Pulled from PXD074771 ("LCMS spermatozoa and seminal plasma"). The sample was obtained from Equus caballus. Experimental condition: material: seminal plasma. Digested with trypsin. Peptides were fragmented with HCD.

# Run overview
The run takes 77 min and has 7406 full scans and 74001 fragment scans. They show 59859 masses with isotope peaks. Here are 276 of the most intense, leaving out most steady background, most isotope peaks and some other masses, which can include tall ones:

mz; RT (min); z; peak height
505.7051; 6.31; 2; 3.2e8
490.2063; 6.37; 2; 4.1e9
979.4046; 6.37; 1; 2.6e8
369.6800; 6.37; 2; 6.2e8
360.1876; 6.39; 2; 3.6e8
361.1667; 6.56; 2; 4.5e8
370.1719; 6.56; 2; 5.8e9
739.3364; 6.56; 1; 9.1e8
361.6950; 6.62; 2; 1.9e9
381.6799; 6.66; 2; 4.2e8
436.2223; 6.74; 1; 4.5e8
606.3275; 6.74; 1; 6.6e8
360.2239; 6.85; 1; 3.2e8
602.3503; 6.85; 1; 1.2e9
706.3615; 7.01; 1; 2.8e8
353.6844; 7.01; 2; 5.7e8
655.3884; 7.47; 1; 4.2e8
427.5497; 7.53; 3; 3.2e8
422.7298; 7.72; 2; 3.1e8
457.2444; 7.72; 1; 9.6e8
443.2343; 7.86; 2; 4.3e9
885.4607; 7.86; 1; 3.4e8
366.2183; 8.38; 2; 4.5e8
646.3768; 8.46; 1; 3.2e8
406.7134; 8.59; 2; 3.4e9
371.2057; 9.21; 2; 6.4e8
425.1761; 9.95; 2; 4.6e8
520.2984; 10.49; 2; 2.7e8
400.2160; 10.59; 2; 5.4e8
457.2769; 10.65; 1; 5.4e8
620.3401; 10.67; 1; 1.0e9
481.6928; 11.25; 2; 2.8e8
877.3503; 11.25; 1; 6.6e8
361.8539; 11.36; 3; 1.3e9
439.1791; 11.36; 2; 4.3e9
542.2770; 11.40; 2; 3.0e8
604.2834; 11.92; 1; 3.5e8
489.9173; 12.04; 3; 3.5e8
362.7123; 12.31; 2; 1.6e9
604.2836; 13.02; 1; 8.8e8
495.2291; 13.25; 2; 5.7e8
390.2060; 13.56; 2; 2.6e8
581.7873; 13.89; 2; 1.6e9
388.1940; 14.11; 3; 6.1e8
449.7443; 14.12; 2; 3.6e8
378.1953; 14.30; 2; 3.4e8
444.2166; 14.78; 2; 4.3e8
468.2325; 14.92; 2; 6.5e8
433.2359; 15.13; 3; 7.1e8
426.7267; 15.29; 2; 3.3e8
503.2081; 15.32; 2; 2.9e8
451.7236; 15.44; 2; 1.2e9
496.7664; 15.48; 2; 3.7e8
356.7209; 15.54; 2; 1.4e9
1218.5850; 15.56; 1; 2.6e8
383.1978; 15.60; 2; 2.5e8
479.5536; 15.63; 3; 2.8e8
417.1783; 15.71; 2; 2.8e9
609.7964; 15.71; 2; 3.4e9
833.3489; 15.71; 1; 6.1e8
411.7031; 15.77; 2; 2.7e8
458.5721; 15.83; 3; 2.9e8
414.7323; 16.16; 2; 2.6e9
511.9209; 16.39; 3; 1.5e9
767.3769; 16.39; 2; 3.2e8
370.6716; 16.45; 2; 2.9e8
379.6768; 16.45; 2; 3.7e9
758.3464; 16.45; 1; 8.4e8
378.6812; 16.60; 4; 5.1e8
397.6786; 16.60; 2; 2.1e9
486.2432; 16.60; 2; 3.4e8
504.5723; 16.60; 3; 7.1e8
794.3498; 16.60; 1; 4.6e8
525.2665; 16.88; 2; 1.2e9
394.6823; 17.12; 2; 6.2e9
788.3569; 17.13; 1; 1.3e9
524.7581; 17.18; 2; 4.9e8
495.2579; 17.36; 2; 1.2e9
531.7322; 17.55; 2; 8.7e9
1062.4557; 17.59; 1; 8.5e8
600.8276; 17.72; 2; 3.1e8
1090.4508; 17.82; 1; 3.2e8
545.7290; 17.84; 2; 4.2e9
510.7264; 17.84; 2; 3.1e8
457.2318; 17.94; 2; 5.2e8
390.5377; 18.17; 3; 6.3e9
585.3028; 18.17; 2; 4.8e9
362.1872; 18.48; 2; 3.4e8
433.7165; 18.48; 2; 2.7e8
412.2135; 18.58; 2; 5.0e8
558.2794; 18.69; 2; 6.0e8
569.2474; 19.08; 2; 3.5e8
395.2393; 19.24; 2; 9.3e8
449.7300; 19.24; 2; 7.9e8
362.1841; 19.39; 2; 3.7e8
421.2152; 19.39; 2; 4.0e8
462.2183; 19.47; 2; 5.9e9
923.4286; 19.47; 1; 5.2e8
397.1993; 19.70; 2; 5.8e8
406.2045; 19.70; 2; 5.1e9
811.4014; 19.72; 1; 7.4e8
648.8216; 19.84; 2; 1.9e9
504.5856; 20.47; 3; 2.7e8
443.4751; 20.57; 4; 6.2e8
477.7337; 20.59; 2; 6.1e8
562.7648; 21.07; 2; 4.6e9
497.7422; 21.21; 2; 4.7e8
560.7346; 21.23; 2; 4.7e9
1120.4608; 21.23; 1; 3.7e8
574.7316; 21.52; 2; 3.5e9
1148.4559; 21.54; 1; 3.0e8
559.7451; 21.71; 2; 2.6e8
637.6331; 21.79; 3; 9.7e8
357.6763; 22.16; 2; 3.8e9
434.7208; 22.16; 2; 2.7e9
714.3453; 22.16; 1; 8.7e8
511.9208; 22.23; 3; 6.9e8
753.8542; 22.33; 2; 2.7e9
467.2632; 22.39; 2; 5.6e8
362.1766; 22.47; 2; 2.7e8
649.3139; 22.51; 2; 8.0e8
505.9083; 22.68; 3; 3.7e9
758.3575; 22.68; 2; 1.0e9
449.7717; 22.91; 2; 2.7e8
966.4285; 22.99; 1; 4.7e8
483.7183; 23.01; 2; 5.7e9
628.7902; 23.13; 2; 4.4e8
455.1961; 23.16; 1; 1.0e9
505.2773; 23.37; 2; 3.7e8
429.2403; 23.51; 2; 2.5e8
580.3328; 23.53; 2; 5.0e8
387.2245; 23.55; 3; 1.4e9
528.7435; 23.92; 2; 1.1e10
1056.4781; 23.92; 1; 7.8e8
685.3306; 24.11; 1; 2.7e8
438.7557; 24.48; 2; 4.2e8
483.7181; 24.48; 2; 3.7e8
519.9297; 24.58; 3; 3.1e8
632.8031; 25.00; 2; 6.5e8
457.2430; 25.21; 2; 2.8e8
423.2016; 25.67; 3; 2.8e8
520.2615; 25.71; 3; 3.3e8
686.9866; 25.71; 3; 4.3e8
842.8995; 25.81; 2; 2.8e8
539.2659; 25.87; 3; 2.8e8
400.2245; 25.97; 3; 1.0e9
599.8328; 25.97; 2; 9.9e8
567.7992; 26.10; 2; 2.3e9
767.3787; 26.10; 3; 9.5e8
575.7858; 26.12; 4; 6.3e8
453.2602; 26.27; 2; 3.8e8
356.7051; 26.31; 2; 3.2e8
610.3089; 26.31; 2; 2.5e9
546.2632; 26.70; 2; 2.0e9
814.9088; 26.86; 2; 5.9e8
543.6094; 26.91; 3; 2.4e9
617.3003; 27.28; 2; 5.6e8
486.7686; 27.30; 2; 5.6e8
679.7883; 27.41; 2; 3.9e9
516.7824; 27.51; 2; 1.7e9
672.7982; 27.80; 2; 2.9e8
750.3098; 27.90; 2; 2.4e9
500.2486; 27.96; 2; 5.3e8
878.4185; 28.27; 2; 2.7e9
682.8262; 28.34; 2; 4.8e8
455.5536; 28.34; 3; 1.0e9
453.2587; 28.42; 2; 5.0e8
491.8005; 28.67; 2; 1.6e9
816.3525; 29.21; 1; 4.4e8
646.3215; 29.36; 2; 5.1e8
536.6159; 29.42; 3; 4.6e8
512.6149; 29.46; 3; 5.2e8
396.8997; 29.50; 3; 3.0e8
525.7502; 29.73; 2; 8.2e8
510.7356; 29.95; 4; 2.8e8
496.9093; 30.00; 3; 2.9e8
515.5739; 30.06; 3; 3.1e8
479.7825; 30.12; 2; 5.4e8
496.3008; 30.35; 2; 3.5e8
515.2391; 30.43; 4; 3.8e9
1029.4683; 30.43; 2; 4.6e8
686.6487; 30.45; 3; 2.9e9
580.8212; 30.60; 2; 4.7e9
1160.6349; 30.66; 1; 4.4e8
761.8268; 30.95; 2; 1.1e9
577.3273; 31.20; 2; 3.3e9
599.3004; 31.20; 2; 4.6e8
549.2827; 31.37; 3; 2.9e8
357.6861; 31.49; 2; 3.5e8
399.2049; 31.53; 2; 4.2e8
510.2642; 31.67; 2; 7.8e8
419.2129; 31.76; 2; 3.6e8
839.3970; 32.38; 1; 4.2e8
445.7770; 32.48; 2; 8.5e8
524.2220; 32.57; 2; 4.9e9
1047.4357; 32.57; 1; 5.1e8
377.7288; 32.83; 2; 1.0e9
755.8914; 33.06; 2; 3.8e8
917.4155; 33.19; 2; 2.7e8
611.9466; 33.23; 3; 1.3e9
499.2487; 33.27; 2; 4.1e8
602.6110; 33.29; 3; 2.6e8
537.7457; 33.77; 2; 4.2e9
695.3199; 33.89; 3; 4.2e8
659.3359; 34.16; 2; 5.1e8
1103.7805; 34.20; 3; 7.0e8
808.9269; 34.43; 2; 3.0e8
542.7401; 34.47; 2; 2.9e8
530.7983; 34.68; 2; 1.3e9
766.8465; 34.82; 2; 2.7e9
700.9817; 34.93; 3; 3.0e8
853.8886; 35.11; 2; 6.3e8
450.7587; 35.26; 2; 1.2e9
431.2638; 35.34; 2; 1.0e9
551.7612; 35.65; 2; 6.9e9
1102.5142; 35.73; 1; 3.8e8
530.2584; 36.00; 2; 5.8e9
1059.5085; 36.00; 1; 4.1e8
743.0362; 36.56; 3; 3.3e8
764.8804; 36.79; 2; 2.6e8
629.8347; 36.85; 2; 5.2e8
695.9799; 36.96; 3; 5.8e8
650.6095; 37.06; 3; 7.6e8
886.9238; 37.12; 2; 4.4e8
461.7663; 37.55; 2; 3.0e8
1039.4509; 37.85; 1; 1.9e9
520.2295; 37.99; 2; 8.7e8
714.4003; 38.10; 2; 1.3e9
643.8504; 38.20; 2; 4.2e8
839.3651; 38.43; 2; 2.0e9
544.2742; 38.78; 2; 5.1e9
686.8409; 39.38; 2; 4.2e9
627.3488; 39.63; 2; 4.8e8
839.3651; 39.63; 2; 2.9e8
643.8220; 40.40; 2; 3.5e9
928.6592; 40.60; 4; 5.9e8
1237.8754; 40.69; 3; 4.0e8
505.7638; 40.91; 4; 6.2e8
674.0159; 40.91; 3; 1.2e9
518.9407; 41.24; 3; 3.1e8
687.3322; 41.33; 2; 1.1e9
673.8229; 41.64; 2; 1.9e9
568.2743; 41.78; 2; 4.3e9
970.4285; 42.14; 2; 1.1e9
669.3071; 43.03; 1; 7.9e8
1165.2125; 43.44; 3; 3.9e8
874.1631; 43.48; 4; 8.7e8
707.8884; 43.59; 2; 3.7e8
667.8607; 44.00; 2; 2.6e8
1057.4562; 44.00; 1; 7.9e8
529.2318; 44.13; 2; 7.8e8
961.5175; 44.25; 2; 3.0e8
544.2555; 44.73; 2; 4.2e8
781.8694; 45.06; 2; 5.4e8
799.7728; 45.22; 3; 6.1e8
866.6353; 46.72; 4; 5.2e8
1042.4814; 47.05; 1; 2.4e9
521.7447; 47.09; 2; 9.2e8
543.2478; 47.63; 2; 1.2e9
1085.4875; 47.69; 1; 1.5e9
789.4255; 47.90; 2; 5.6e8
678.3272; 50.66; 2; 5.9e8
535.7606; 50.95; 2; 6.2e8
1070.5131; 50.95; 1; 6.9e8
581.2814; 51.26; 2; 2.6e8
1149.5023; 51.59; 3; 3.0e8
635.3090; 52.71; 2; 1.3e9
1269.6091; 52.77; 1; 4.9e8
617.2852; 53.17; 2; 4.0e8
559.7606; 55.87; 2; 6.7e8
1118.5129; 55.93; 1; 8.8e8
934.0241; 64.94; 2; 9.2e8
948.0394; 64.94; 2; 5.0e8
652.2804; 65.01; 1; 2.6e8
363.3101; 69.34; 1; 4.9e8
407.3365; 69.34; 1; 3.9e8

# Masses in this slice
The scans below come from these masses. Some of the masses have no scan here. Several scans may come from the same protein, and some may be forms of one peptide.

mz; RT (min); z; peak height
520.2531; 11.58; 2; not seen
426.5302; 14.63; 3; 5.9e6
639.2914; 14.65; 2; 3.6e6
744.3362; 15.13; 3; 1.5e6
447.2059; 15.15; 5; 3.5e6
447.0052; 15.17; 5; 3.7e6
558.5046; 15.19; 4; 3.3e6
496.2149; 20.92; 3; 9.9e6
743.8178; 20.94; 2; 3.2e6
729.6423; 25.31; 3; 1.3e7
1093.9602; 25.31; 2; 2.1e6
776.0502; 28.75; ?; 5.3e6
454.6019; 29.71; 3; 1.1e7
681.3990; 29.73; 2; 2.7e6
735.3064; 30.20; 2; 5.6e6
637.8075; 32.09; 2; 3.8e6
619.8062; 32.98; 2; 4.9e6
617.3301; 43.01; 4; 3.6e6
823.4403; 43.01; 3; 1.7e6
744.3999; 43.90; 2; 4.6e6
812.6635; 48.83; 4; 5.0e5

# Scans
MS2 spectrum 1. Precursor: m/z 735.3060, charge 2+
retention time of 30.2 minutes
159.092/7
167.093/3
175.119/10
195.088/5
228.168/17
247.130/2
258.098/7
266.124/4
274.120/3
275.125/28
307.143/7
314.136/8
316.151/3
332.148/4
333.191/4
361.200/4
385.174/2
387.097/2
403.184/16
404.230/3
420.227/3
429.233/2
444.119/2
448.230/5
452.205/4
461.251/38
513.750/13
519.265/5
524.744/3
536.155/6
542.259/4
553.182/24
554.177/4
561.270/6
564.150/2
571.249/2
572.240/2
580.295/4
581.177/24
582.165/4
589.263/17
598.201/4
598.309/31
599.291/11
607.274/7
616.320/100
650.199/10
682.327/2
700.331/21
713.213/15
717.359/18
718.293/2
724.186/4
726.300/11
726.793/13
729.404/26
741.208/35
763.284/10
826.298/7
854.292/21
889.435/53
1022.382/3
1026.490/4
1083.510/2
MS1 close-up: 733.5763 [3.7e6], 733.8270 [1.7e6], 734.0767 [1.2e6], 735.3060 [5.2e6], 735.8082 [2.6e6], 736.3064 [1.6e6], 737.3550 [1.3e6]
Identified fragments:
616.320: y5
889.435: y7
741.208: b6
598.309: y5-H2O
729.404: y6
581.177: b5
553.182: a5
854.292: b7
713.213: a6
513.750: y8^2+
726.793: precursor-NH3^2+
726.300: precursor-H2O^2+
175.119: y1
826.298: a7
159.092: immonium W
519.265: y4
448.230: y3
195.088: internal GH
724.186: b6-NH3
1026.490: y8
542.259: y9^2+
361.200: y2
1022.382: b9
274.120: internal C[+57.0215]I
167.093: internal GH-CO
444.119: b4
564.150: b5-NH3
1083.510: y9
387.097: b3
Call: C[+39.9949]ENGHC[+57.0215]IPASWR
Certainty: 70%
Next best: none
Protein: Low-density lipoprotein receptor-related protein 2 (LRP2, F6ZGI6), if the peptide is right

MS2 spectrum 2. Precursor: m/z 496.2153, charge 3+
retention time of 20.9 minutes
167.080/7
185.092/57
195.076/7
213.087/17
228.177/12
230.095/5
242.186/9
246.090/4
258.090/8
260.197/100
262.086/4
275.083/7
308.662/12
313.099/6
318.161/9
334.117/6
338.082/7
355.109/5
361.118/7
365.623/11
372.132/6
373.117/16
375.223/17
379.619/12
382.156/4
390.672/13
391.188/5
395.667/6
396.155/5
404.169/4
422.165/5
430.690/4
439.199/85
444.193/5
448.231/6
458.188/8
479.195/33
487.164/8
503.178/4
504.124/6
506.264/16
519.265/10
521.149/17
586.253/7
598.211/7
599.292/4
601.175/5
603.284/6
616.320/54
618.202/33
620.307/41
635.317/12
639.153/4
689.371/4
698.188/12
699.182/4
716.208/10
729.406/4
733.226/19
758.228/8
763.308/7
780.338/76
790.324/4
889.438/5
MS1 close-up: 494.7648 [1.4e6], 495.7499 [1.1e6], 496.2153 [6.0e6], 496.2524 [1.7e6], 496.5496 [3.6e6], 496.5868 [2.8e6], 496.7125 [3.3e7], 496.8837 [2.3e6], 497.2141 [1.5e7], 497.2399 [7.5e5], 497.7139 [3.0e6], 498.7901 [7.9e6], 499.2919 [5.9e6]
Identified fragments:
616.320: y5
379.619: b6^2+
308.662: y5^2+
519.265: y4
758.228: b6
598.211: b5
448.231: y3
889.438: y7
729.406: y6
599.292: y10^2+
262.086: a2
Call: C[+57.0215]ENGHC[+57.0215]IPASWR
Certainty: 90%
Next best: none
Protein: Low-density lipoprotein receptor-related protein 2 (LRP2, F6ZGI6)
Another precursor seems to contribute: DPC[+57.0215]NMDLK, 2+, precursor 496.71. Ions: b2 213.087, y2 260.197, b3 373.117, y3 375.223, b4 487.164, y4 506.264, b5 618.202, y5 620.307, b6 733.226, y6 780.338

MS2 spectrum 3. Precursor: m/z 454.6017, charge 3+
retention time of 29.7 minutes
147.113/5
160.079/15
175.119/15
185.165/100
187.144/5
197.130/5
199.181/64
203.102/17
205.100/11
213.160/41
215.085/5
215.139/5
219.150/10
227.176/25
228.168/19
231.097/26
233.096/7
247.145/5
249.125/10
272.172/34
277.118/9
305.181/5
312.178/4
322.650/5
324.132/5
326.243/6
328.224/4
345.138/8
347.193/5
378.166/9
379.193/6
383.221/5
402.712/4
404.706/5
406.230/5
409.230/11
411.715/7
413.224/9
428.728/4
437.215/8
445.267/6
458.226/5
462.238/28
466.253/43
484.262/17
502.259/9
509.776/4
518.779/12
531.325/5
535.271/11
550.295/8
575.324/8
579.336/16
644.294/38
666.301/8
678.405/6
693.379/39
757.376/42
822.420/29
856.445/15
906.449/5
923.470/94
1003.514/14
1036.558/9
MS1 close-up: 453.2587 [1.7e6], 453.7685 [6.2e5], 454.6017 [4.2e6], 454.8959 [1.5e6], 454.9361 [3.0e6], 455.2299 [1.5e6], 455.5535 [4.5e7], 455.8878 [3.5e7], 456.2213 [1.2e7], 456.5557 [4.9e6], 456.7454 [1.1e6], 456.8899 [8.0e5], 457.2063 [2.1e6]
Identified fragments:
185.165: a2
923.470: y8
199.181: internal IL-CO
466.253: y4
213.160: b2
693.379: y6
272.172: y2
822.420: y7
462.238: y8^2+
231.097: internal TE
227.176: internal IL
203.102: internal TE-CO
579.336: y5
175.119: y1
518.779: y9^2+
409.230: y3
1036.558: y9
575.324: y10^2+
345.138: internal TEN
411.715: y7^2+
326.243: b3
906.449: y8-NH3
187.144: internal IT-CO
197.130: internal IT-H2O
347.193: y6^2+
215.139: internal IT
458.226: internal ITEN
509.776: y9-H2O^2+
402.712: y7-H2O^2+
328.224: internal LIT
Call: VILITENLGHPR
Certainty: 99%
Next best: none
Protein: Low-density lipoprotein receptor-related protein 2 (LRP2, F6ZGI6)
Another precursor seems to contribute: MTEFVLC[+57.0215]ATHR, 3+, precursor 455.55. Ions: b2 233.096, y2 312.178, y3 413.224, y4 484.262, y5 644.294, y6 757.376, y7 856.445, y8 1003.514

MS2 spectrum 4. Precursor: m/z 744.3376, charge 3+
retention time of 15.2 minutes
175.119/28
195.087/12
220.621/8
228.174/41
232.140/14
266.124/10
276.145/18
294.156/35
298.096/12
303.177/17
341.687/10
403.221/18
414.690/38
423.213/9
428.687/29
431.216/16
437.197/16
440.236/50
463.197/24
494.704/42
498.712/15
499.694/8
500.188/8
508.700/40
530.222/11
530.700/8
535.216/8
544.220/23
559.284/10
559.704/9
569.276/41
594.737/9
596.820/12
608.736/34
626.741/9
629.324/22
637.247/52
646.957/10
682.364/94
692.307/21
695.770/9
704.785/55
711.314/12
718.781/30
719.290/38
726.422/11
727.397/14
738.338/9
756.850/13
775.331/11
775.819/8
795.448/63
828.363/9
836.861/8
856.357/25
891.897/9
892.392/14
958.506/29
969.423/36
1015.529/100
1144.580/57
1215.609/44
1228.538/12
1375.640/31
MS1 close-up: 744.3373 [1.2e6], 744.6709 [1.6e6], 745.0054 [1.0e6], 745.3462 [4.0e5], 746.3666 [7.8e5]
Identified fragments:
1015.529: y8
682.364: y5
795.448: y6
1144.580: y9
637.247: b11^2+
440.236: y3
1215.609: y10
569.276: y4
508.700: b8^2+
719.290: b6
969.423: y15^2+
294.156: b3
608.736: b10^2+
1375.640: y11
718.781: b12^2+
958.506: y7
428.687: b7^2+
175.119: y1
856.357: b7
544.220: b9^2+
692.307: y16^3+
276.145: b3-H2O
403.221: a4
303.177: y2
431.216: b4
892.392: y14-NH3^2+
756.850: y12^2+
298.096: internal C[+57.0215]H
195.087: internal GH
711.314: y17^3+
775.331: b13^2+
266.124: internal HQ
341.687: y5^2+
559.284: b5
891.897: y14-H2O^2+
738.338: precursor-H2O^3+
828.363: y13-NH3^2+
423.213: y3-NH3
220.621: y3^2+
499.694: b8-H2O^2+
500.188: b8-NH3^2+
535.216: b9-H2O^2+
836.861: y13^2+
Call: VGHHQC[+57.0215]HC[+57.0215]AEGYILEHQR
Certainty: 99%
Next best: none
Protein: Low-density lipoprotein receptor-related protein 2 (LRP2, F6ZGI6)

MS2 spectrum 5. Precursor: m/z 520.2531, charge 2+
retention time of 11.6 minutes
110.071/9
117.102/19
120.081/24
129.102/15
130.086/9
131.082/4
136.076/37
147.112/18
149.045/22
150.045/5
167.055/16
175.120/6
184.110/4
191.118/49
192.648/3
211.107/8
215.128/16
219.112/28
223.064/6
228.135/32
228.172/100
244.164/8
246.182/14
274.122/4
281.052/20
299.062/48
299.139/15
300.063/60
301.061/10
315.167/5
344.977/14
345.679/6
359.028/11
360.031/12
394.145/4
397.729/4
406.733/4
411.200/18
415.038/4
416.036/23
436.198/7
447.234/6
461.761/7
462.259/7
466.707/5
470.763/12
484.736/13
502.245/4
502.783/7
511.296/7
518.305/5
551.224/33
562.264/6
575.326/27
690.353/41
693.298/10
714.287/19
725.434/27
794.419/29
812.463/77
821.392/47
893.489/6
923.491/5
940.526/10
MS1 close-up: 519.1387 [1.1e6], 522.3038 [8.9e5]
Identified fragments:
191.118: a2
821.392: y7
690.353: y6
219.112: b2
575.326: y5
120.081: immonium F
147.112: y1
411.200: y7^2+
129.102: y1-H2O
484.736: y8^2+
130.086: y1-NH3
345.679: y6^2+
518.305: y4
394.145: internal FMD
Call: AFMDGTNRK
Certainty: 95%
Next best: none
Protein: Low-density lipoprotein receptor-related protein 2 (LRP2, F6ZGI6)
Another precursor seems to contribute: VQSPRPEVK, 2+, precursor 520.30. Ions: b2 228.135, y2 246.182, b3 315.167, y6 725.434, b7 794.419, y7 812.463, b8 893.489

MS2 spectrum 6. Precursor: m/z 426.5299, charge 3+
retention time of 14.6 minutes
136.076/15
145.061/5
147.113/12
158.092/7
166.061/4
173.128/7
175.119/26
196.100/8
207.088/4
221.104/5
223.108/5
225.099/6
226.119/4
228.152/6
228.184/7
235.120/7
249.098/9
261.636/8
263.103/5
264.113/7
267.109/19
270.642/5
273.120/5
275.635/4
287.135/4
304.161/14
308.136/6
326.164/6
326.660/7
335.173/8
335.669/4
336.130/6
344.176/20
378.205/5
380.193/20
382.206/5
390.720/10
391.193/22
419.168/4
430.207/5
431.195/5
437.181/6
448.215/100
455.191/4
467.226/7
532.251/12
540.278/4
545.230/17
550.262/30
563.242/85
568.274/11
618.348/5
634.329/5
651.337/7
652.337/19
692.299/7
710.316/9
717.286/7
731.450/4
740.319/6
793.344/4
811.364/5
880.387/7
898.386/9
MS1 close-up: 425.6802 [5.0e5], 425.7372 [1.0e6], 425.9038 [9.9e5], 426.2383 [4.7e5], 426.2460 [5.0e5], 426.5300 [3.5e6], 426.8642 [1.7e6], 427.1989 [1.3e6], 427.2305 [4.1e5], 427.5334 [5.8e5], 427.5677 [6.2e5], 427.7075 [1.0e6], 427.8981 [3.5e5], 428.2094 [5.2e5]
Identified fragments:
448.215: y4
563.242: y5
550.262: b5-H2O
175.119: y1
391.193: y3
380.193: b3
267.109: internal EH
545.230: y5-H2O
304.161: y2
568.274: b5
898.386: y8
710.316: y6
249.098: internal EH-H2O
196.100: y3^2+
467.226: b4
880.387: y8-H2O
158.092: y1-NH3
692.299: y6-H2O
225.099: internal HS
430.207: y4-H2O
145.061: internal GS
273.120: y5-H2O^2+
811.364: y7
263.103: internal FD
287.135: y2-NH3
275.635: b5-H2O^2+
540.278: a5
793.344: y7-H2O
455.191: internal EHST
207.088: internal HS-H2O
Call: IEHSTFDGSER
Certainty: 99%
Next best: none
Protein: Low-density lipoprotein receptor-related protein 2 (LRP2, F6ZGI6)

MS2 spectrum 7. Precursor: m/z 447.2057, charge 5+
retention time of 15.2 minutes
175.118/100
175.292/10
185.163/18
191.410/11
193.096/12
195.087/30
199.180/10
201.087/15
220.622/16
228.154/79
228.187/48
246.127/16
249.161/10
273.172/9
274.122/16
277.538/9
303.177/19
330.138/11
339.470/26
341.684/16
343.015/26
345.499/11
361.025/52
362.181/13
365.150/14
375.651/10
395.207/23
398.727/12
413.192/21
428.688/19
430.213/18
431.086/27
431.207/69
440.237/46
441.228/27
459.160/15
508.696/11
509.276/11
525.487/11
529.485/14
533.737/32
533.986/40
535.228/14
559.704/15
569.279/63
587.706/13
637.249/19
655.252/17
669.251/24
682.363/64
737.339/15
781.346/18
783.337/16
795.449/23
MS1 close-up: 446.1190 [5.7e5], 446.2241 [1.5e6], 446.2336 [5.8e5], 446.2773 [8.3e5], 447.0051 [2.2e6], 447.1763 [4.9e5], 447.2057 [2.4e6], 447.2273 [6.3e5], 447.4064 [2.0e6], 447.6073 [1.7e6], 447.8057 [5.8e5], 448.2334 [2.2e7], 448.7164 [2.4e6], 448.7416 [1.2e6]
Identified fragments:
175.118: y1
682.363: y5
569.279: y4
440.237: y3
339.470: b8^3+
795.449: y6
637.249: b11^2+
428.688: b7^2+
303.177: y2
341.684: y5^2+
220.622: y3^2+
508.696: b8^2+
Call: VGHHQC[+57.0215]HC[+57.0215]AEGYILEHQR selected as M+1
Certainty: 99%
Next best: none
Protein: Low-density lipoprotein receptor-related protein 2 (LRP2, F6ZGI6)

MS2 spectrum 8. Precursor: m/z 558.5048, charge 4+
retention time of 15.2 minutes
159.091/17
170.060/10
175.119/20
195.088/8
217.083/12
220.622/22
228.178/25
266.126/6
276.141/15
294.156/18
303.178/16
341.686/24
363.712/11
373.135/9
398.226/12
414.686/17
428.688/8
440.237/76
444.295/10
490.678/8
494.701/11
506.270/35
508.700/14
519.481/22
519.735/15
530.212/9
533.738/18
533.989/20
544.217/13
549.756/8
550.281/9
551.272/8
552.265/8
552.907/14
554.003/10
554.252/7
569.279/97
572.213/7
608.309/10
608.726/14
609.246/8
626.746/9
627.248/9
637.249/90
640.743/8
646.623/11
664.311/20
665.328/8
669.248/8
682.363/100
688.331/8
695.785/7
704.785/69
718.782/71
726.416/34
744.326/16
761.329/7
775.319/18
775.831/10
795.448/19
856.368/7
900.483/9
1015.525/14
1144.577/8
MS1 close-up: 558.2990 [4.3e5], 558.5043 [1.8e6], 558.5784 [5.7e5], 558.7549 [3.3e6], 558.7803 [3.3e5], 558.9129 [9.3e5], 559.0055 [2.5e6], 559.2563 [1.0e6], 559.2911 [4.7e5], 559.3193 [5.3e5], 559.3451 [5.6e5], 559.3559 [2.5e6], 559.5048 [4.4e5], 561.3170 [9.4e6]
Same neutral mass as scan 4, at another charge and at about the same time. The peaks in common include scan 4's y3, y3^2+, y4, y5, y5^2+, y6, y8 and y9.
Identified fragments:
682.363: y5
569.279: y4
637.249: b11^2+
440.237: y3
718.782: b12^2+
341.686: y5^2+
519.481: y16^4+
220.622: y3^2+
175.119: y1
533.989: y17^4+ isotope
795.448: y6
294.156: b3
533.738: y17^4+
775.319: b13^2+
303.178: y2
519.735: y16^4+ isotope
1015.525: y8
508.700: b8^2+
544.217: b9^2+
398.226: y6^2+
646.623: y15^3+
554.003: precursor-H2O^4+
608.309: y10^2+
665.328: y5-NH3
428.688: b7^2+
1144.577: y9
551.272: y4-H2O
688.331: y11^2+
195.088: internal GH
856.368: b7
554.252: precursor-NH3^4+
266.126: internal HQ
Call: VGHHQC[+57.0215]HC[+57.0215]AEGYILEHQR
Certainty: 99%
Next best: none
Protein: Low-density lipoprotein receptor-related protein 2 (LRP2, F6ZGI6)

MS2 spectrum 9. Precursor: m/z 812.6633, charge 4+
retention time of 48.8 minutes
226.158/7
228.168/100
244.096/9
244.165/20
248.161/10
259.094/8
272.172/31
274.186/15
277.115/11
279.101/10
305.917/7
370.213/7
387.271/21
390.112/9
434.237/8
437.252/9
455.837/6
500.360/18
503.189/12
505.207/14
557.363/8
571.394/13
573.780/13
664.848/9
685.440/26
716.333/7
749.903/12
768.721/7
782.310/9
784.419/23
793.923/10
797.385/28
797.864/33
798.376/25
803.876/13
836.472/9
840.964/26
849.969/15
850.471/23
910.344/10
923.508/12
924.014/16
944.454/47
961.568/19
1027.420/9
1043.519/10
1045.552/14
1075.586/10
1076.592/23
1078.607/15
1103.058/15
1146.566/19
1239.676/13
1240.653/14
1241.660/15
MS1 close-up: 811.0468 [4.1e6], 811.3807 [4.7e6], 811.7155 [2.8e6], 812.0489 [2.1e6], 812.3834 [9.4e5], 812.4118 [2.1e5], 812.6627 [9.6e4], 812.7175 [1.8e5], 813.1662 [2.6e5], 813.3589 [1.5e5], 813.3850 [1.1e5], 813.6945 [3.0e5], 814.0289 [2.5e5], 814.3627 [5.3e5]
Identified fragments:
944.454: y7
797.385: y6
840.964: b17-H2O^2+
850.471: b9
784.419: b16-H2O^2+
924.014: b18^2+ isotope
849.969: b17^2+
1045.552: b20^2+
749.903: b15^2+
923.508: b18^2+
248.161: y2
1043.519: y8
437.252: b4
664.848: b13^2+
434.237: y3
Call: TVVHGGSLVPHPFGISLFEDNVFFTDWTK selected as M+1
Certainty: 90%
Next best: none
Protein: Low-density lipoprotein receptor-related protein 2 (LRP2, F6ZGI6)

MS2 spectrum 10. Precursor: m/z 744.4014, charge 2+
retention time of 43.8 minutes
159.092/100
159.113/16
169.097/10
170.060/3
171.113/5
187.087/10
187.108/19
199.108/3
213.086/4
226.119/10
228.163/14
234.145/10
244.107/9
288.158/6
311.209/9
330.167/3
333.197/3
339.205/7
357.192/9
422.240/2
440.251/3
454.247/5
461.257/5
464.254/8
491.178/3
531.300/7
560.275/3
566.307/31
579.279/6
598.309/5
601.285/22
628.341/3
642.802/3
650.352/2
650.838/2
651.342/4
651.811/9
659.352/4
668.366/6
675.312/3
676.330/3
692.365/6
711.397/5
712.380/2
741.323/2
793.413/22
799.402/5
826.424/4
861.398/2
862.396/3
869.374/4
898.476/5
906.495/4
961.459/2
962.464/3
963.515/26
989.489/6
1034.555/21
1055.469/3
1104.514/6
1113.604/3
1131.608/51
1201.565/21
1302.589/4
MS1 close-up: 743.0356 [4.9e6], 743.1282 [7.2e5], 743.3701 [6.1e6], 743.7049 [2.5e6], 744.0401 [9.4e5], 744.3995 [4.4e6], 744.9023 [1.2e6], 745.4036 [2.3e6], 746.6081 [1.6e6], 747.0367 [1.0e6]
Identified fragments:
159.092: immonium W
1131.608: y11
566.307: y11^2+
963.515: y9
793.413: y7
1034.555: y10
187.108: internal VS
159.113: internal VS-CO
234.145: y2
226.119: internal PAG
169.097: internal PA
244.107: internal GW
357.192: b3
464.254: y4
339.205: internal PAGI
692.365: y6
579.279: y5
454.247: b4
171.113: b2
659.352: y12^2+
906.495: y8
651.342: y12-NH3^2+ isotope
1113.604: y11-H2O
330.167: internal TLD
440.251: internal PAGIT
650.838: y12-NH3^2+
Call: LGWPAGITLDMVSK
Certainty: 99%
Next best: none
Protein: Low-density lipoprotein receptor-related protein 2 (LRP2, F6ZGI6)

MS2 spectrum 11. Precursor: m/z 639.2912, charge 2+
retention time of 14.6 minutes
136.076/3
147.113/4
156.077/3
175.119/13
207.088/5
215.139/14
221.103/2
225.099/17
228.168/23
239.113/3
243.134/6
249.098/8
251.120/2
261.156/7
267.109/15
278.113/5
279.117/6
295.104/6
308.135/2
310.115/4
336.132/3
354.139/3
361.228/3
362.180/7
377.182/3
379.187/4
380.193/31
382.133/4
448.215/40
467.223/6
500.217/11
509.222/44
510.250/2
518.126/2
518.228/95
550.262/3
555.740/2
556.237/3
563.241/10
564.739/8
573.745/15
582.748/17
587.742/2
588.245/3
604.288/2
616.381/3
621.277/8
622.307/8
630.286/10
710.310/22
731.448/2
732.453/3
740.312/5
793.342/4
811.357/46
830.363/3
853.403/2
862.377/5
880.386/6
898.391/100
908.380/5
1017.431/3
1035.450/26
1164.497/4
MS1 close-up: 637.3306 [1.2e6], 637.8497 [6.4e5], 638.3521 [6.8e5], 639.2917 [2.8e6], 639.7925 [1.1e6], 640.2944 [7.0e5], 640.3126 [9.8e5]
Same neutral mass as scan 6, in a different charge state and at about the same time. The peaks in common include that scan's b3, b4, y1, y4, y5, y6, y7 and y8.
Identified fragments:
898.391: y8
518.228: y9^2+
811.357: y7
509.222: y9-H2O^2+
448.215: y4
380.193: b3
1035.450: y9
710.310: y6
582.748: y10^2+
225.099: internal HS
267.109: internal EH
573.745: y10-H2O^2+
215.139: a2
175.119: y1
563.241: y5
630.286: precursor-H2O^2+
249.098: internal EH-H2O
362.180: b3-H2O
243.134: b2
880.386: y8-H2O
467.223: b4
207.088: internal HS-H2O
793.342: y7-H2O
1164.497: y10
550.262: b5-H2O
336.132: internal EHS-H2O
830.363: b7
354.139: internal EHS
239.113: internal EH-CO
1017.431: y9-H2O
Call: IEHSTFDGSER
Certainty: 99%
Next best: none
Protein: Low-density lipoprotein receptor-related protein 2 (LRP2, F6ZGI6)

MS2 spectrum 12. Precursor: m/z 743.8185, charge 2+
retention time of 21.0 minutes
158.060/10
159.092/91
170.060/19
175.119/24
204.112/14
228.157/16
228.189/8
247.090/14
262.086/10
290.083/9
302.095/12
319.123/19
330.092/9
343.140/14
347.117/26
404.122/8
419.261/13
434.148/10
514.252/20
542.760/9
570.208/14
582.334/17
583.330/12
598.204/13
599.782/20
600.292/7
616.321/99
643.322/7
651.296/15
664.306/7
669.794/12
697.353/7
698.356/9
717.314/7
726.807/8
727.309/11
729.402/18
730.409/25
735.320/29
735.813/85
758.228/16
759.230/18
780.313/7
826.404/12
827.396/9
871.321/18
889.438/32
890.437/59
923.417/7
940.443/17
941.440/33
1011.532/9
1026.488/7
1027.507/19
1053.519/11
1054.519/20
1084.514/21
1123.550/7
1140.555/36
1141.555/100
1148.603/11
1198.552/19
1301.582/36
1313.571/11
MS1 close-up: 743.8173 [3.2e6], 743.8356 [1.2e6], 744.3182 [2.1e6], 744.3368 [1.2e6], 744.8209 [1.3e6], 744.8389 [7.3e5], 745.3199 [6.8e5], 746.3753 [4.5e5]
Same neutral mass as scan 2, in a different charge state and at about the same time. Recurring here: scan 2's b5, b6, y5, y6 and y7.
Identified fragments:
616.321: y5
159.092: immonium W
889.438: y7
735.320: precursor-NH3^2+
175.119: y1
729.402: y6
871.321: b7
758.228: b6
570.208: a5
598.204: b5
262.086: a2
290.083: b2
404.122: b3
1026.488: y8
Call: C[+57.0215]ENGHC[+57.0215]IPASWR
Certainty: 99%
Next best: none
Protein: Low-density lipoprotein receptor-related protein 2 (LRP2, F6ZGI6)

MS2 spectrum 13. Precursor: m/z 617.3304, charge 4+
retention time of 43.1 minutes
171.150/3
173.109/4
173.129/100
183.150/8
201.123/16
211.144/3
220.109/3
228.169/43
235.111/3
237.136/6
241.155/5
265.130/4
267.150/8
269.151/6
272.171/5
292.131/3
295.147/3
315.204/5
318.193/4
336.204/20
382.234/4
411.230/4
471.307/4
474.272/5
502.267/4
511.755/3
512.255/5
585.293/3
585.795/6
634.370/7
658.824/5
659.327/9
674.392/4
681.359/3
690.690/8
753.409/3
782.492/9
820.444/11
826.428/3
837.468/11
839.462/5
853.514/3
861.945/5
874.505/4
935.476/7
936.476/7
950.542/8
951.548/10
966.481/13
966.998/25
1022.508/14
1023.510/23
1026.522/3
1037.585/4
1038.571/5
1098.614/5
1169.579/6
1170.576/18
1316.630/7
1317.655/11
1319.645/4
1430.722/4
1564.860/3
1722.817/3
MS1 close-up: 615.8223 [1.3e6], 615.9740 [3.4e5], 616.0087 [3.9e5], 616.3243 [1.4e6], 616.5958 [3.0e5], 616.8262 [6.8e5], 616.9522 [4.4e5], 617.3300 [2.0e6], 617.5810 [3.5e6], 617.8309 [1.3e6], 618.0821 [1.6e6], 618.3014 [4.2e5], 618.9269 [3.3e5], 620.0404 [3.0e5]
Identified fragments:
173.129: a2
336.204: internal VVH
201.123: b2
1022.508: y8
820.444: y6
634.370: y5
936.476: y7 isotope
1316.630: y10
935.476: y7
1169.579: y9
315.204: y3
658.824: y10^2+
1037.585: b10
502.267: internal PIAGY
874.505: b9
471.307: y4
585.293: y9^2+
511.755: y8^2+
292.131: internal AGY
Call: SIVVHPIAGYIFFSDWYRPAK
Certainty: 99%
Next best: none
Protein: Low-density lipoprotein receptor-related protein 2 (LRP2, F6ZGI6)

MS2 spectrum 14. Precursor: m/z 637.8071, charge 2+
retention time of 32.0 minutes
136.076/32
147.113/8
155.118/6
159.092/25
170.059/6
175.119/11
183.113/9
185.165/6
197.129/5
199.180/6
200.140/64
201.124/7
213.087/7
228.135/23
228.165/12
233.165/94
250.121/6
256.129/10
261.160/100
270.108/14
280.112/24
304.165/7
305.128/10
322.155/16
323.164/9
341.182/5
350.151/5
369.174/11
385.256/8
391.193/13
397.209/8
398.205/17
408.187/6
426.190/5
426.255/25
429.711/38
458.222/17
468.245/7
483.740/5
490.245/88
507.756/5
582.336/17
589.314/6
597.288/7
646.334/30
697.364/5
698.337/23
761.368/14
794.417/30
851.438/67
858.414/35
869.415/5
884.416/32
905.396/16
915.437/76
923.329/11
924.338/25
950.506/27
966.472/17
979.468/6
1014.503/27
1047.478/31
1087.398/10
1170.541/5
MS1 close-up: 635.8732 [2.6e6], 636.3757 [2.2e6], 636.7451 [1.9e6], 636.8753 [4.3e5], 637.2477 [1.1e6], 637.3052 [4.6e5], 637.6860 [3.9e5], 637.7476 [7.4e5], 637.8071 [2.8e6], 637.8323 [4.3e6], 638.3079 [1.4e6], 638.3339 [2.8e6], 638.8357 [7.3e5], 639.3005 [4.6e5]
Identified fragments:
200.140: a2
136.076: immonium Y
884.416: y7
1047.478: y8
159.092: immonium W
698.337: y6
228.135: b2
391.193: b3
147.113: y1
397.209: y3
597.288: y5
468.245: y4
Call: NLYWTEASYK
Certainty: 99%
Next best: none
Protein: Low-density lipoprotein receptor-related protein 2 (LRP2, F6ZGI6)

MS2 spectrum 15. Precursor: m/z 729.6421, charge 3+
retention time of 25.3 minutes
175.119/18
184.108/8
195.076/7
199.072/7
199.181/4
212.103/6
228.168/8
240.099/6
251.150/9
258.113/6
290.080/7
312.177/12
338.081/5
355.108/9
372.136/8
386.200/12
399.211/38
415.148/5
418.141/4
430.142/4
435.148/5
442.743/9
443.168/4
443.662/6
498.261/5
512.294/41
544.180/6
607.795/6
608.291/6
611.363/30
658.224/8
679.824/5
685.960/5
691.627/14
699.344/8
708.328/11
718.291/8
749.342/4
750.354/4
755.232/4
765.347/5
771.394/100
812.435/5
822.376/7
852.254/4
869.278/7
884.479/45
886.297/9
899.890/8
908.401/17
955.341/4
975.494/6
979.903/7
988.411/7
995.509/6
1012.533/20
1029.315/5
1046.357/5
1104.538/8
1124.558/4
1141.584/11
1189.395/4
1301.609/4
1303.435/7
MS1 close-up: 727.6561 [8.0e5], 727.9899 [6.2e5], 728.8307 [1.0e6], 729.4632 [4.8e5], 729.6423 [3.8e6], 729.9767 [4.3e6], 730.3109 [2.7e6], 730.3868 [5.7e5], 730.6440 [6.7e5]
Identified fragments:
771.394: y6
884.479: y7
512.294: y4
399.211: y3
611.363: y5
1012.533: y8
175.119: y1
908.401: y16^2+
691.627: y18^3+
386.200: y6^2+
312.177: y2
708.328: y12^2+
1141.584: y9
355.108: b3-NH3
886.297: b9
442.743: y7^2+
658.224: b6
899.890: y16-NH3^2+
372.136: b3
184.108: a2
869.278: b9-NH3
195.076: b2-NH3
290.080: internal C[+57.0215]E
988.411: y17^2+
822.376: y14^2+
979.903: y17-NH3^2+
1303.435: b12
212.103: b2
995.509: y8-NH3
544.180: b5
679.824: y11^2+
498.261: y8-NH3^2+
765.347: y13^2+
1046.357: b10
1029.315: b10-NH3
418.141: internal C[+57.0215]EQ
1124.558: y9-NH3
430.142: internal PC[+57.0215]GD
755.232: b7-NH3
1301.609: y10
Call: NPC[+57.0215]GDNNGGC[+57.0215]EQIC[+57.0215]VLSHR
Certainty: 99%
Next best: none
Protein: Low-density lipoprotein receptor-related protein 2 (LRP2, F6ZGI6)

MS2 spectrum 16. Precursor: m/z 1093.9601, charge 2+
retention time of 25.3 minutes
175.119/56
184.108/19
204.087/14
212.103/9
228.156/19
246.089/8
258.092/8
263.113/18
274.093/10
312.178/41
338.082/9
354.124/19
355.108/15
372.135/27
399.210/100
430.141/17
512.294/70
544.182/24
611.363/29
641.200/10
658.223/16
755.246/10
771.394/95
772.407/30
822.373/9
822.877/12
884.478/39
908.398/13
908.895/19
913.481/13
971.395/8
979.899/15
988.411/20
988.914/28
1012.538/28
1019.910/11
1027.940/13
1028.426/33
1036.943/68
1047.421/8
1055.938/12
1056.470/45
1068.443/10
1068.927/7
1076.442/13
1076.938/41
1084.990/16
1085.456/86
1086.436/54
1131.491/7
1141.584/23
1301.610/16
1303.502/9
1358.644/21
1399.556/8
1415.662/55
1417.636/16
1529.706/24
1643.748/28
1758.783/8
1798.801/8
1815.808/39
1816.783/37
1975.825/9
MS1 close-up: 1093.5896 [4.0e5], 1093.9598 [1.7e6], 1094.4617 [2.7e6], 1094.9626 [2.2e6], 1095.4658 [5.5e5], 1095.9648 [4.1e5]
Same neutral mass as scan 15, in a different charge state and at about the same time. The peaks in common include that scan's y6, y7, y8, y9, y10, y14^2+, y16^2+ and y17^2+.
Identified fragments:
399.210: y3
771.394: y6
1085.456: precursor-NH3^2+
512.294: y4
1036.943: y18^2+
175.119: y1
1415.662: y12
312.178: y2
884.478: y7
1815.808: y16
1028.426: y18-NH3^2+
611.363: y5
1012.538: y8
988.914: y17^2+ isotope
1643.748: y14
372.135: b3
1529.706: y13
544.182: b5
1141.584: y9
1358.644: y11
988.411: y17^2+
908.895: y16^2+ isotope
184.108: a2
354.124: b3-H2O
430.141: internal PC[+57.0215]GD
658.223: b6
1301.610: y10
979.899: y17-NH3^2+
355.108: b3-NH3
908.398: y16^2+
1027.940: y18-H2O^2+
822.877: y14^2+ isotope
755.246: b7-NH3
641.200: b6-NH3
822.373: y14^2+
1975.825: y17
212.103: b2
258.092: internal PC[+57.0215]
1758.783: y15
Call: NPC[+57.0215]GDNNGGC[+57.0215]EQIC[+57.0215]VLSHR
Certainty: 99%
Next best: none
Protein: Low-density lipoprotein receptor-related protein 2 (LRP2, F6ZGI6)

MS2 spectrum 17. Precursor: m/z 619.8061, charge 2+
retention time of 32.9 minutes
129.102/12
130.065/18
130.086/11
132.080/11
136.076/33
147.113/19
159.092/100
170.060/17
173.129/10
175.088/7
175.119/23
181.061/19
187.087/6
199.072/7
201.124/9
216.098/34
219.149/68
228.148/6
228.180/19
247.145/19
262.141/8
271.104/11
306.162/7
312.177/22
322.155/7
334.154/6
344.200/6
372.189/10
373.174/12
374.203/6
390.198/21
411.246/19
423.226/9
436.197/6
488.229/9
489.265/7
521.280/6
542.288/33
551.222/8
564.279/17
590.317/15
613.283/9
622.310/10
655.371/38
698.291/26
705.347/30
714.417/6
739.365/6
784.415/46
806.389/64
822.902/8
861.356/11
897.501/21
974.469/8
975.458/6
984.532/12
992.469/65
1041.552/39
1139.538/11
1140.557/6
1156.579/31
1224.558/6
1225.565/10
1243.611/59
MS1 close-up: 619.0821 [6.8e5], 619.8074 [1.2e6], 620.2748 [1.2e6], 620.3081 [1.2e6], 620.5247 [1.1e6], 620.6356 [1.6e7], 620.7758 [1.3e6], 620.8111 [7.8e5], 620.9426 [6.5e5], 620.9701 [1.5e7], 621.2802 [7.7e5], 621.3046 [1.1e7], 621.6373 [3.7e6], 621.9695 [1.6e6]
Identified fragments:
159.092: immonium W
219.149: a2
992.469: y8
806.389: y7
705.347: y6
390.198: y3
247.145: b2
147.113: y1
590.317: y5
373.174: y3-NH3
129.102: y1-H2O
130.086: y1-NH3
1139.538: y9
372.189: y3-H2O
488.229: y8-NH3^2+
262.141: y2
974.469: y8-H2O
489.265: y4
Call: VFWTDTVQDK
Certainty: 99%
Next best: none
Protein: Low-density lipoprotein receptor-related protein 2 (LRP2, F6ZGI6)
Another precursor seems to contribute: SQGGSSLSDGSLELMVHR, 3+, precursor 620.64. Ions: y1 175.119, b2 216.098, y2 312.177, y3 411.246, y4 542.288, y5 655.371, y6 784.415, y7 897.501, y8 984.532, y9 1041.552, y10 1156.579, y11 1243.611

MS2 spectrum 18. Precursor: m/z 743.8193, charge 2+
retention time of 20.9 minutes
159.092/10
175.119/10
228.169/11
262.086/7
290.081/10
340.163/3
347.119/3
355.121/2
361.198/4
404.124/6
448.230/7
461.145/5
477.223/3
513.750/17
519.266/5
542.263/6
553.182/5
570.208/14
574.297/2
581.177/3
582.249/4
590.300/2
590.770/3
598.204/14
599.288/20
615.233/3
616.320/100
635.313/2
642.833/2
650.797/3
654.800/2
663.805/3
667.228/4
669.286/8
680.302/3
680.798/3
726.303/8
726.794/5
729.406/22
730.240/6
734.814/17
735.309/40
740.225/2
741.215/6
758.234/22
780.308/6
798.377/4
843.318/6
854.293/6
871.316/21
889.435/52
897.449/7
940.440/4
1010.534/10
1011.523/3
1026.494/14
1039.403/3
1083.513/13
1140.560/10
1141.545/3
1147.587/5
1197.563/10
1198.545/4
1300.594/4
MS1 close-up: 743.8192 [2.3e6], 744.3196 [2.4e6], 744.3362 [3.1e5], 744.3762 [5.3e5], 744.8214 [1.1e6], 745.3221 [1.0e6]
The same neutral mass as scan 2, in a different charge state and at about the same time. The peaks in common include scan 2's b5, b6, y3, y4, y5, y6, y7 and y10^2+.
Identified fragments:
616.320: y5
889.435: y7
735.309: precursor-NH3^2+
729.406: y6
758.234: b6
871.316: b7
599.288: y10^2+
513.750: y8^2+
734.814: precursor-H2O^2+
1026.494: y8
570.208: a5
598.204: b5
1083.513: y9
1197.563: y10
175.119: y1
290.081: b2
159.092: immonium W
448.230: y3
262.086: a2
843.318: a7
741.215: b6-NH3
730.240: a6
404.124: b3
854.293: b7-NH3
542.263: y9^2+
519.266: y4
461.145: b4
361.198: y2
581.177: b5-NH3
590.770: y10-NH3^2+
1039.403: b9
663.805: y11^2+
654.800: y11-H2O^2+
740.225: b6-H2O
355.121: internal GHC[+57.0215]
Call: C[+57.0215]ENGHC[+57.0215]IPASWR
Certainty: 99%
Next best: none
Protein: Low-density lipoprotein receptor-related protein 2 (LRP2, F6ZGI6)
Another precursor seems to contribute: TTHHLVYPESFR, 2+, precursor 743.88. Ions: b3 340.163, b4 477.223, b5 590.300, y5 635.313, y6 798.377, y7 897.449, y8 1010.534, y9 1147.587

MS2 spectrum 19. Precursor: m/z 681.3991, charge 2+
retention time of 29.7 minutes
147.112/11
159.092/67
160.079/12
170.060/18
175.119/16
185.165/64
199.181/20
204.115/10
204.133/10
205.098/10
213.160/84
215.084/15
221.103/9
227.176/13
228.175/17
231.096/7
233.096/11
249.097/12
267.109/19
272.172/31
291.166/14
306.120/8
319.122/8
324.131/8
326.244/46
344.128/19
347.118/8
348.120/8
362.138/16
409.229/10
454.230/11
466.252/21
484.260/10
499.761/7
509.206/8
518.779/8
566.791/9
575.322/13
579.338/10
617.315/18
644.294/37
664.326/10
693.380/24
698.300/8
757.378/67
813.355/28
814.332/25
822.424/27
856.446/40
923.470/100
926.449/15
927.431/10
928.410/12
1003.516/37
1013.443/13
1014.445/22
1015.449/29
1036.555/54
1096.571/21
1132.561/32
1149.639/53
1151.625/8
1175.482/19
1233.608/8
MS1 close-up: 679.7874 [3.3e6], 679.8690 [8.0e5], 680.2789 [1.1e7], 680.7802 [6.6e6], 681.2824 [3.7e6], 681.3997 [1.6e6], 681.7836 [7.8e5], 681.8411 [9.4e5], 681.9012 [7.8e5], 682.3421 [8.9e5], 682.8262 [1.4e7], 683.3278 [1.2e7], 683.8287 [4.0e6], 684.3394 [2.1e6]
Same neutral mass as scan 3, at another charge and at about the same time. The peaks in common include scan 3's y4, y5, y6, y7, y8, y9, y9^2+ and y10^2+.
Identified fragments:
923.470: y8
213.160: b2
185.165: a2
1036.555: y9
1149.639: y10
326.244: b3
272.172: y2
822.424: y7
693.380: y6
466.252: y4
175.119: y1
575.322: y10^2+
579.338: y5
409.229: y3
518.779: y9^2+
Call: VILITENLGHPR
Certainty: 99%
Next best: none
Protein: Low-density lipoprotein receptor-related protein 2 (LRP2, F6ZGI6)

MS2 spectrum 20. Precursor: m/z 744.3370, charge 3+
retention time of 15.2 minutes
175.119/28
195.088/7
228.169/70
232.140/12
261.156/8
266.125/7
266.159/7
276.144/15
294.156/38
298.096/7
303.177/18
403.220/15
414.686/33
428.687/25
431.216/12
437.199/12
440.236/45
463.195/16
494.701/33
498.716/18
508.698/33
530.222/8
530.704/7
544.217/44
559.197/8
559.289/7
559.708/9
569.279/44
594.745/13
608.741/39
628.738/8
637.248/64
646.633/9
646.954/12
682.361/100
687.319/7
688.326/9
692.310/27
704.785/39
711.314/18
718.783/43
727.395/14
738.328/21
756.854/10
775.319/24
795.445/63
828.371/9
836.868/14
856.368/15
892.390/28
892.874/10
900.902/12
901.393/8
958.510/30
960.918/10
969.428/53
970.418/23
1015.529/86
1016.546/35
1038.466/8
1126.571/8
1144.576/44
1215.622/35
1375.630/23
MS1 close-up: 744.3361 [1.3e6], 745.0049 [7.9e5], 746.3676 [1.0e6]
The same neutral mass as scan 8, at another charge and at about the same time. Recurring here: that scan's y2, y3, y4, y5, y6, y8, y9 and y11^2+.
Identified fragments:
682.361: y5
1015.529: y8
637.248: b11^2+
795.445: y6
969.428: y15^2+
440.236: y3
544.217: b9^2+
569.279: y4
1144.576: y9
718.783: b12^2+
608.741: b10^2+
294.156: b3
1215.622: y10
508.698: b8^2+
958.510: y7
175.119: y1
892.390: y14-NH3^2+
692.310: y16^3+
428.687: b7^2+
775.319: b13^2+
1375.630: y11
738.328: precursor-H2O^3+
711.314: y17^3+
303.177: y2
403.220: a4
276.144: b3-H2O
856.368: b7
836.868: y13^2+
431.216: b4
900.902: y14^2+
756.854: y12^2+
960.918: y15-NH3^2+
688.326: y11^2+
828.371: a7
628.738: b11-NH3^2+
1126.571: y9-H2O
266.159: a3
298.096: internal C[+57.0215]H
266.125: internal HQ
195.088: internal GH
Call: VGHHQC[+57.0215]HC[+57.0215]AEGYILEHQR
Certainty: 99%
Next best: none
Protein: Low-density lipoprotein receptor-related protein 2 (LRP2, F6ZGI6)

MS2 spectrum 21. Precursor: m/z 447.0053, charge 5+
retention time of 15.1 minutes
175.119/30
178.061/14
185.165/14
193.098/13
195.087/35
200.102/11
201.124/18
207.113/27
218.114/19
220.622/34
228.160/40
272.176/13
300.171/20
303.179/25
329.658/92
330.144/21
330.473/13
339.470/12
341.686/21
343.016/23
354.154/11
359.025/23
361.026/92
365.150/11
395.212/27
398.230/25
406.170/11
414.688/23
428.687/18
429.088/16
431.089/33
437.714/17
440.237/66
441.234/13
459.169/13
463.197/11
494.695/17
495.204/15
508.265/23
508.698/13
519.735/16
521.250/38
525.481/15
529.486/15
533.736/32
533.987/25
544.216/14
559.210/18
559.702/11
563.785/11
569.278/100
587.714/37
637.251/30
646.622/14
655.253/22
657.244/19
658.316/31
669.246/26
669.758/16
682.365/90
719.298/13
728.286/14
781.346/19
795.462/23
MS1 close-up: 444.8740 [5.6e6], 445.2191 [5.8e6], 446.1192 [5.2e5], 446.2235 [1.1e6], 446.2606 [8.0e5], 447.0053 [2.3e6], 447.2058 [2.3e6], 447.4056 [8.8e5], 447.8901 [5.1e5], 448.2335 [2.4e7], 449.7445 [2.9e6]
Same neutral mass as scan 8, at another charge and at about the same time. Shared peaks include scan 8's y3, y3^2+, y4, y5, y5^2+, y6, y6^2+ and y15^3+.
Identified fragments:
569.278: y4
682.365: y5
440.237: y3
220.622: y3^2+
175.119: y1
637.251: b11^2+
303.179: y2
398.230: y6^2+
795.462: y6
508.265: y8^2+
341.686: y5^2+
428.687: b7^2+
646.622: y15^3+
544.216: b9^2+
719.298: b6
508.698: b8^2+
339.470: b8^3+
563.785: y9-H2O^2+
406.170: b10^3+
Call: VGHHQC[+57.0215]HC[+57.0215]AEGYILEHQR
Certainty: 99%
Next best: none
Protein: Low-density lipoprotein receptor-related protein 2 (LRP2, F6ZGI6)

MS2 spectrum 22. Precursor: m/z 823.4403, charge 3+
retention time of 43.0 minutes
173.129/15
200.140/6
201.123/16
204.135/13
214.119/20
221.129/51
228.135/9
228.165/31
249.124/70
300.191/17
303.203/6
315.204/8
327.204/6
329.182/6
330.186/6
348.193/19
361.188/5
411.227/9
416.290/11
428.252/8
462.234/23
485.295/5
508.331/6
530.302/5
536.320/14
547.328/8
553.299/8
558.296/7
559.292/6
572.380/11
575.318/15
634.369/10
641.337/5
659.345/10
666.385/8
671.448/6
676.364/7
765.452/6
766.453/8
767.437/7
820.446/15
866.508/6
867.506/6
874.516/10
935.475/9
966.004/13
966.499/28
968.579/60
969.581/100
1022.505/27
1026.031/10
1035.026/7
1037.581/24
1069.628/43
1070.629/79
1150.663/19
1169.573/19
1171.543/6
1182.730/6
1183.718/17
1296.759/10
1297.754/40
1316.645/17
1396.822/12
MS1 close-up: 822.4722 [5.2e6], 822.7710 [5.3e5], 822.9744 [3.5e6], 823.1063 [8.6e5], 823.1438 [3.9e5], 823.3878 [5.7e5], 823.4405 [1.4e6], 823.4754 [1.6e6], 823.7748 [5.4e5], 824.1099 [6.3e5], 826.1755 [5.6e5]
Identified fragments:
966.499: y16^2+ isotope
1022.505: y8
1037.581: b10
1169.573: y9
1150.663: b11
1316.645: y10
300.191: b3
201.123: b2
820.446: y6
173.129: a2
536.320: b5
966.004: y16^2+
874.516: b9
634.369: y5
935.475: y7
315.204: y3
200.140: y2-H2O
Call: SIVVHPIAGYIFFSDWYRPAK selected as M+2
Certainty: 99%
Next best: none
Protein: Low-density lipoprotein receptor-related protein 2 (LRP2, F6ZGI6)

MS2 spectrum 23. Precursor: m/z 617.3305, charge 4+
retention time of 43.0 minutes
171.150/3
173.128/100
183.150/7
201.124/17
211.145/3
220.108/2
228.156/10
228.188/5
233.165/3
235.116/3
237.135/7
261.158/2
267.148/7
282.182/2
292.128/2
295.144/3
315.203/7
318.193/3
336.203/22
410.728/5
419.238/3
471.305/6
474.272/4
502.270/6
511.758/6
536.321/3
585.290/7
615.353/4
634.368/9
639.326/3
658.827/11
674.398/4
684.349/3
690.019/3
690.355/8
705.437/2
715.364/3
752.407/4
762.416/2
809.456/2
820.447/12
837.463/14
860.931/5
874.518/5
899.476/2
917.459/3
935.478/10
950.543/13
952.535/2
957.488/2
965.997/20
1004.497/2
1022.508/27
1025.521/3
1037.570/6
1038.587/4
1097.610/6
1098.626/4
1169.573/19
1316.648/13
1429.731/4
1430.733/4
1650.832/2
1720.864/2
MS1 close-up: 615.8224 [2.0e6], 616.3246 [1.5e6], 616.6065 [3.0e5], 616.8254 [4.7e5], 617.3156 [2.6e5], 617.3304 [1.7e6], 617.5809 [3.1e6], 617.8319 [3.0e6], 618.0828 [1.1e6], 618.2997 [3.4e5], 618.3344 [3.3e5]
The same precursor as scan 13 and at about the same time. Shared peaks include scan 13's y6, y7, y8, y8^2+, y9, y9^2+, y10 and y10^2+.
Identified fragments:
173.128: a2
1022.508: y8
336.203: internal VVH
965.997: y16^2+
1169.573: y9
201.124: b2
1316.648: y10
820.447: y6
658.827: y10^2+
935.478: y7
634.368: y5
267.148: internal FF-CO
183.150: internal PI-CO
237.135: internal VH
585.290: y9^2+
315.203: y3
1037.570: b10
511.758: y8^2+
502.270: internal PIAGY
471.305: y4
860.931: y14^2+
874.518: b9
410.728: y6^2+
1430.733: y11 isotope
615.353: internal PIAGYI
1429.731: y11
1025.521: y17-H2O^2+
536.321: b5
211.145: internal PI
690.019: y17^3+
295.144: internal FF
419.238: internal HPIA
233.165: internal IF-CO
715.364: y11^2+
1720.864: y14
292.128: internal AGY
282.182: b3-H2O
957.488: y16-NH3^2+
1004.497: y8-H2O
261.158: internal IF
Call: SIVVHPIAGYIFFSDWYRPAK
Certainty: 99%
Next best: none
Protein: Low-density lipoprotein receptor-related protein 2 (LRP2, F6ZGI6)

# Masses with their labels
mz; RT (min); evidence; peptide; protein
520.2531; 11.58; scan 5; AFMDGTNRK; LRP2
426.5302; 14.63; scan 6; IEHSTFDGSER; LRP2
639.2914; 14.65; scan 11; IEHSTFDGSER; LRP2
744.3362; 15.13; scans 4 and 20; VGHHQC[+57.0215]HC[+57.0215]AEGYILEHQR; LRP2
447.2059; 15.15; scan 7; VGHHQC[+57.0215]HC[+57.0215]AEGYILEHQR selected as M+1; LRP2
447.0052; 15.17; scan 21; VGHHQC[+57.0215]HC[+57.0215]AEGYILEHQR; LRP2
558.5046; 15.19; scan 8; VGHHQC[+57.0215]HC[+57.0215]AEGYILEHQR; LRP2
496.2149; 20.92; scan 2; C[+57.0215]ENGHC[+57.0215]IPASWR; LRP2
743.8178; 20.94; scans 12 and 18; C[+57.0215]ENGHC[+57.0215]IPASWR; LRP2
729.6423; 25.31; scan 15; NPC[+57.0215]GDNNGGC[+57.0215]EQIC[+57.0215]VLSHR; LRP2
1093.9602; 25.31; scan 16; NPC[+57.0215]GDNNGGC[+57.0215]EQIC[+57.0215]VLSHR; LRP2
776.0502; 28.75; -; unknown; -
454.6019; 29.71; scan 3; VILITENLGHPR; LRP2
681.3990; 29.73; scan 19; VILITENLGHPR; LRP2
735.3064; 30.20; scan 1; C[+39.9949]ENGHC[+57.0215]IPASWR (uncertain); LRP2, if the peptide is right
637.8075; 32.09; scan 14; NLYWTEASYK; LRP2
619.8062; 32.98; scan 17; VFWTDTVQDK; LRP2
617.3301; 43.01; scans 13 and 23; SIVVHPIAGYIFFSDWYRPAK; LRP2
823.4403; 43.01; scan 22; SIVVHPIAGYIFFSDWYRPAK selected as M+2; LRP2
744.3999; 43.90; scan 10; LGWPAGITLDMVSK; LRP2
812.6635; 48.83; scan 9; TVVHGGSLVPHPFGISLFEDNVFFTDWTK selected as M+1; LRP2

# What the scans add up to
- Scans 2, 3, 4, 5, 6, 7, 8, 9, 10, 11, 12, 13, 14, 15, 16, 17, 18, 19, 20, 21, 22 and 23: 11 peptides of Low-density lipoprotein receptor-related protein 2 (LRP2, F6ZGI6). These scans cover residues 41-52, 371-388, 443-452, 507-518, 546-554, 561-574, 598-626, 666-684, 802-811, 835-855 and 899-909 of its 4662 residues. Scan 1 may belong here too.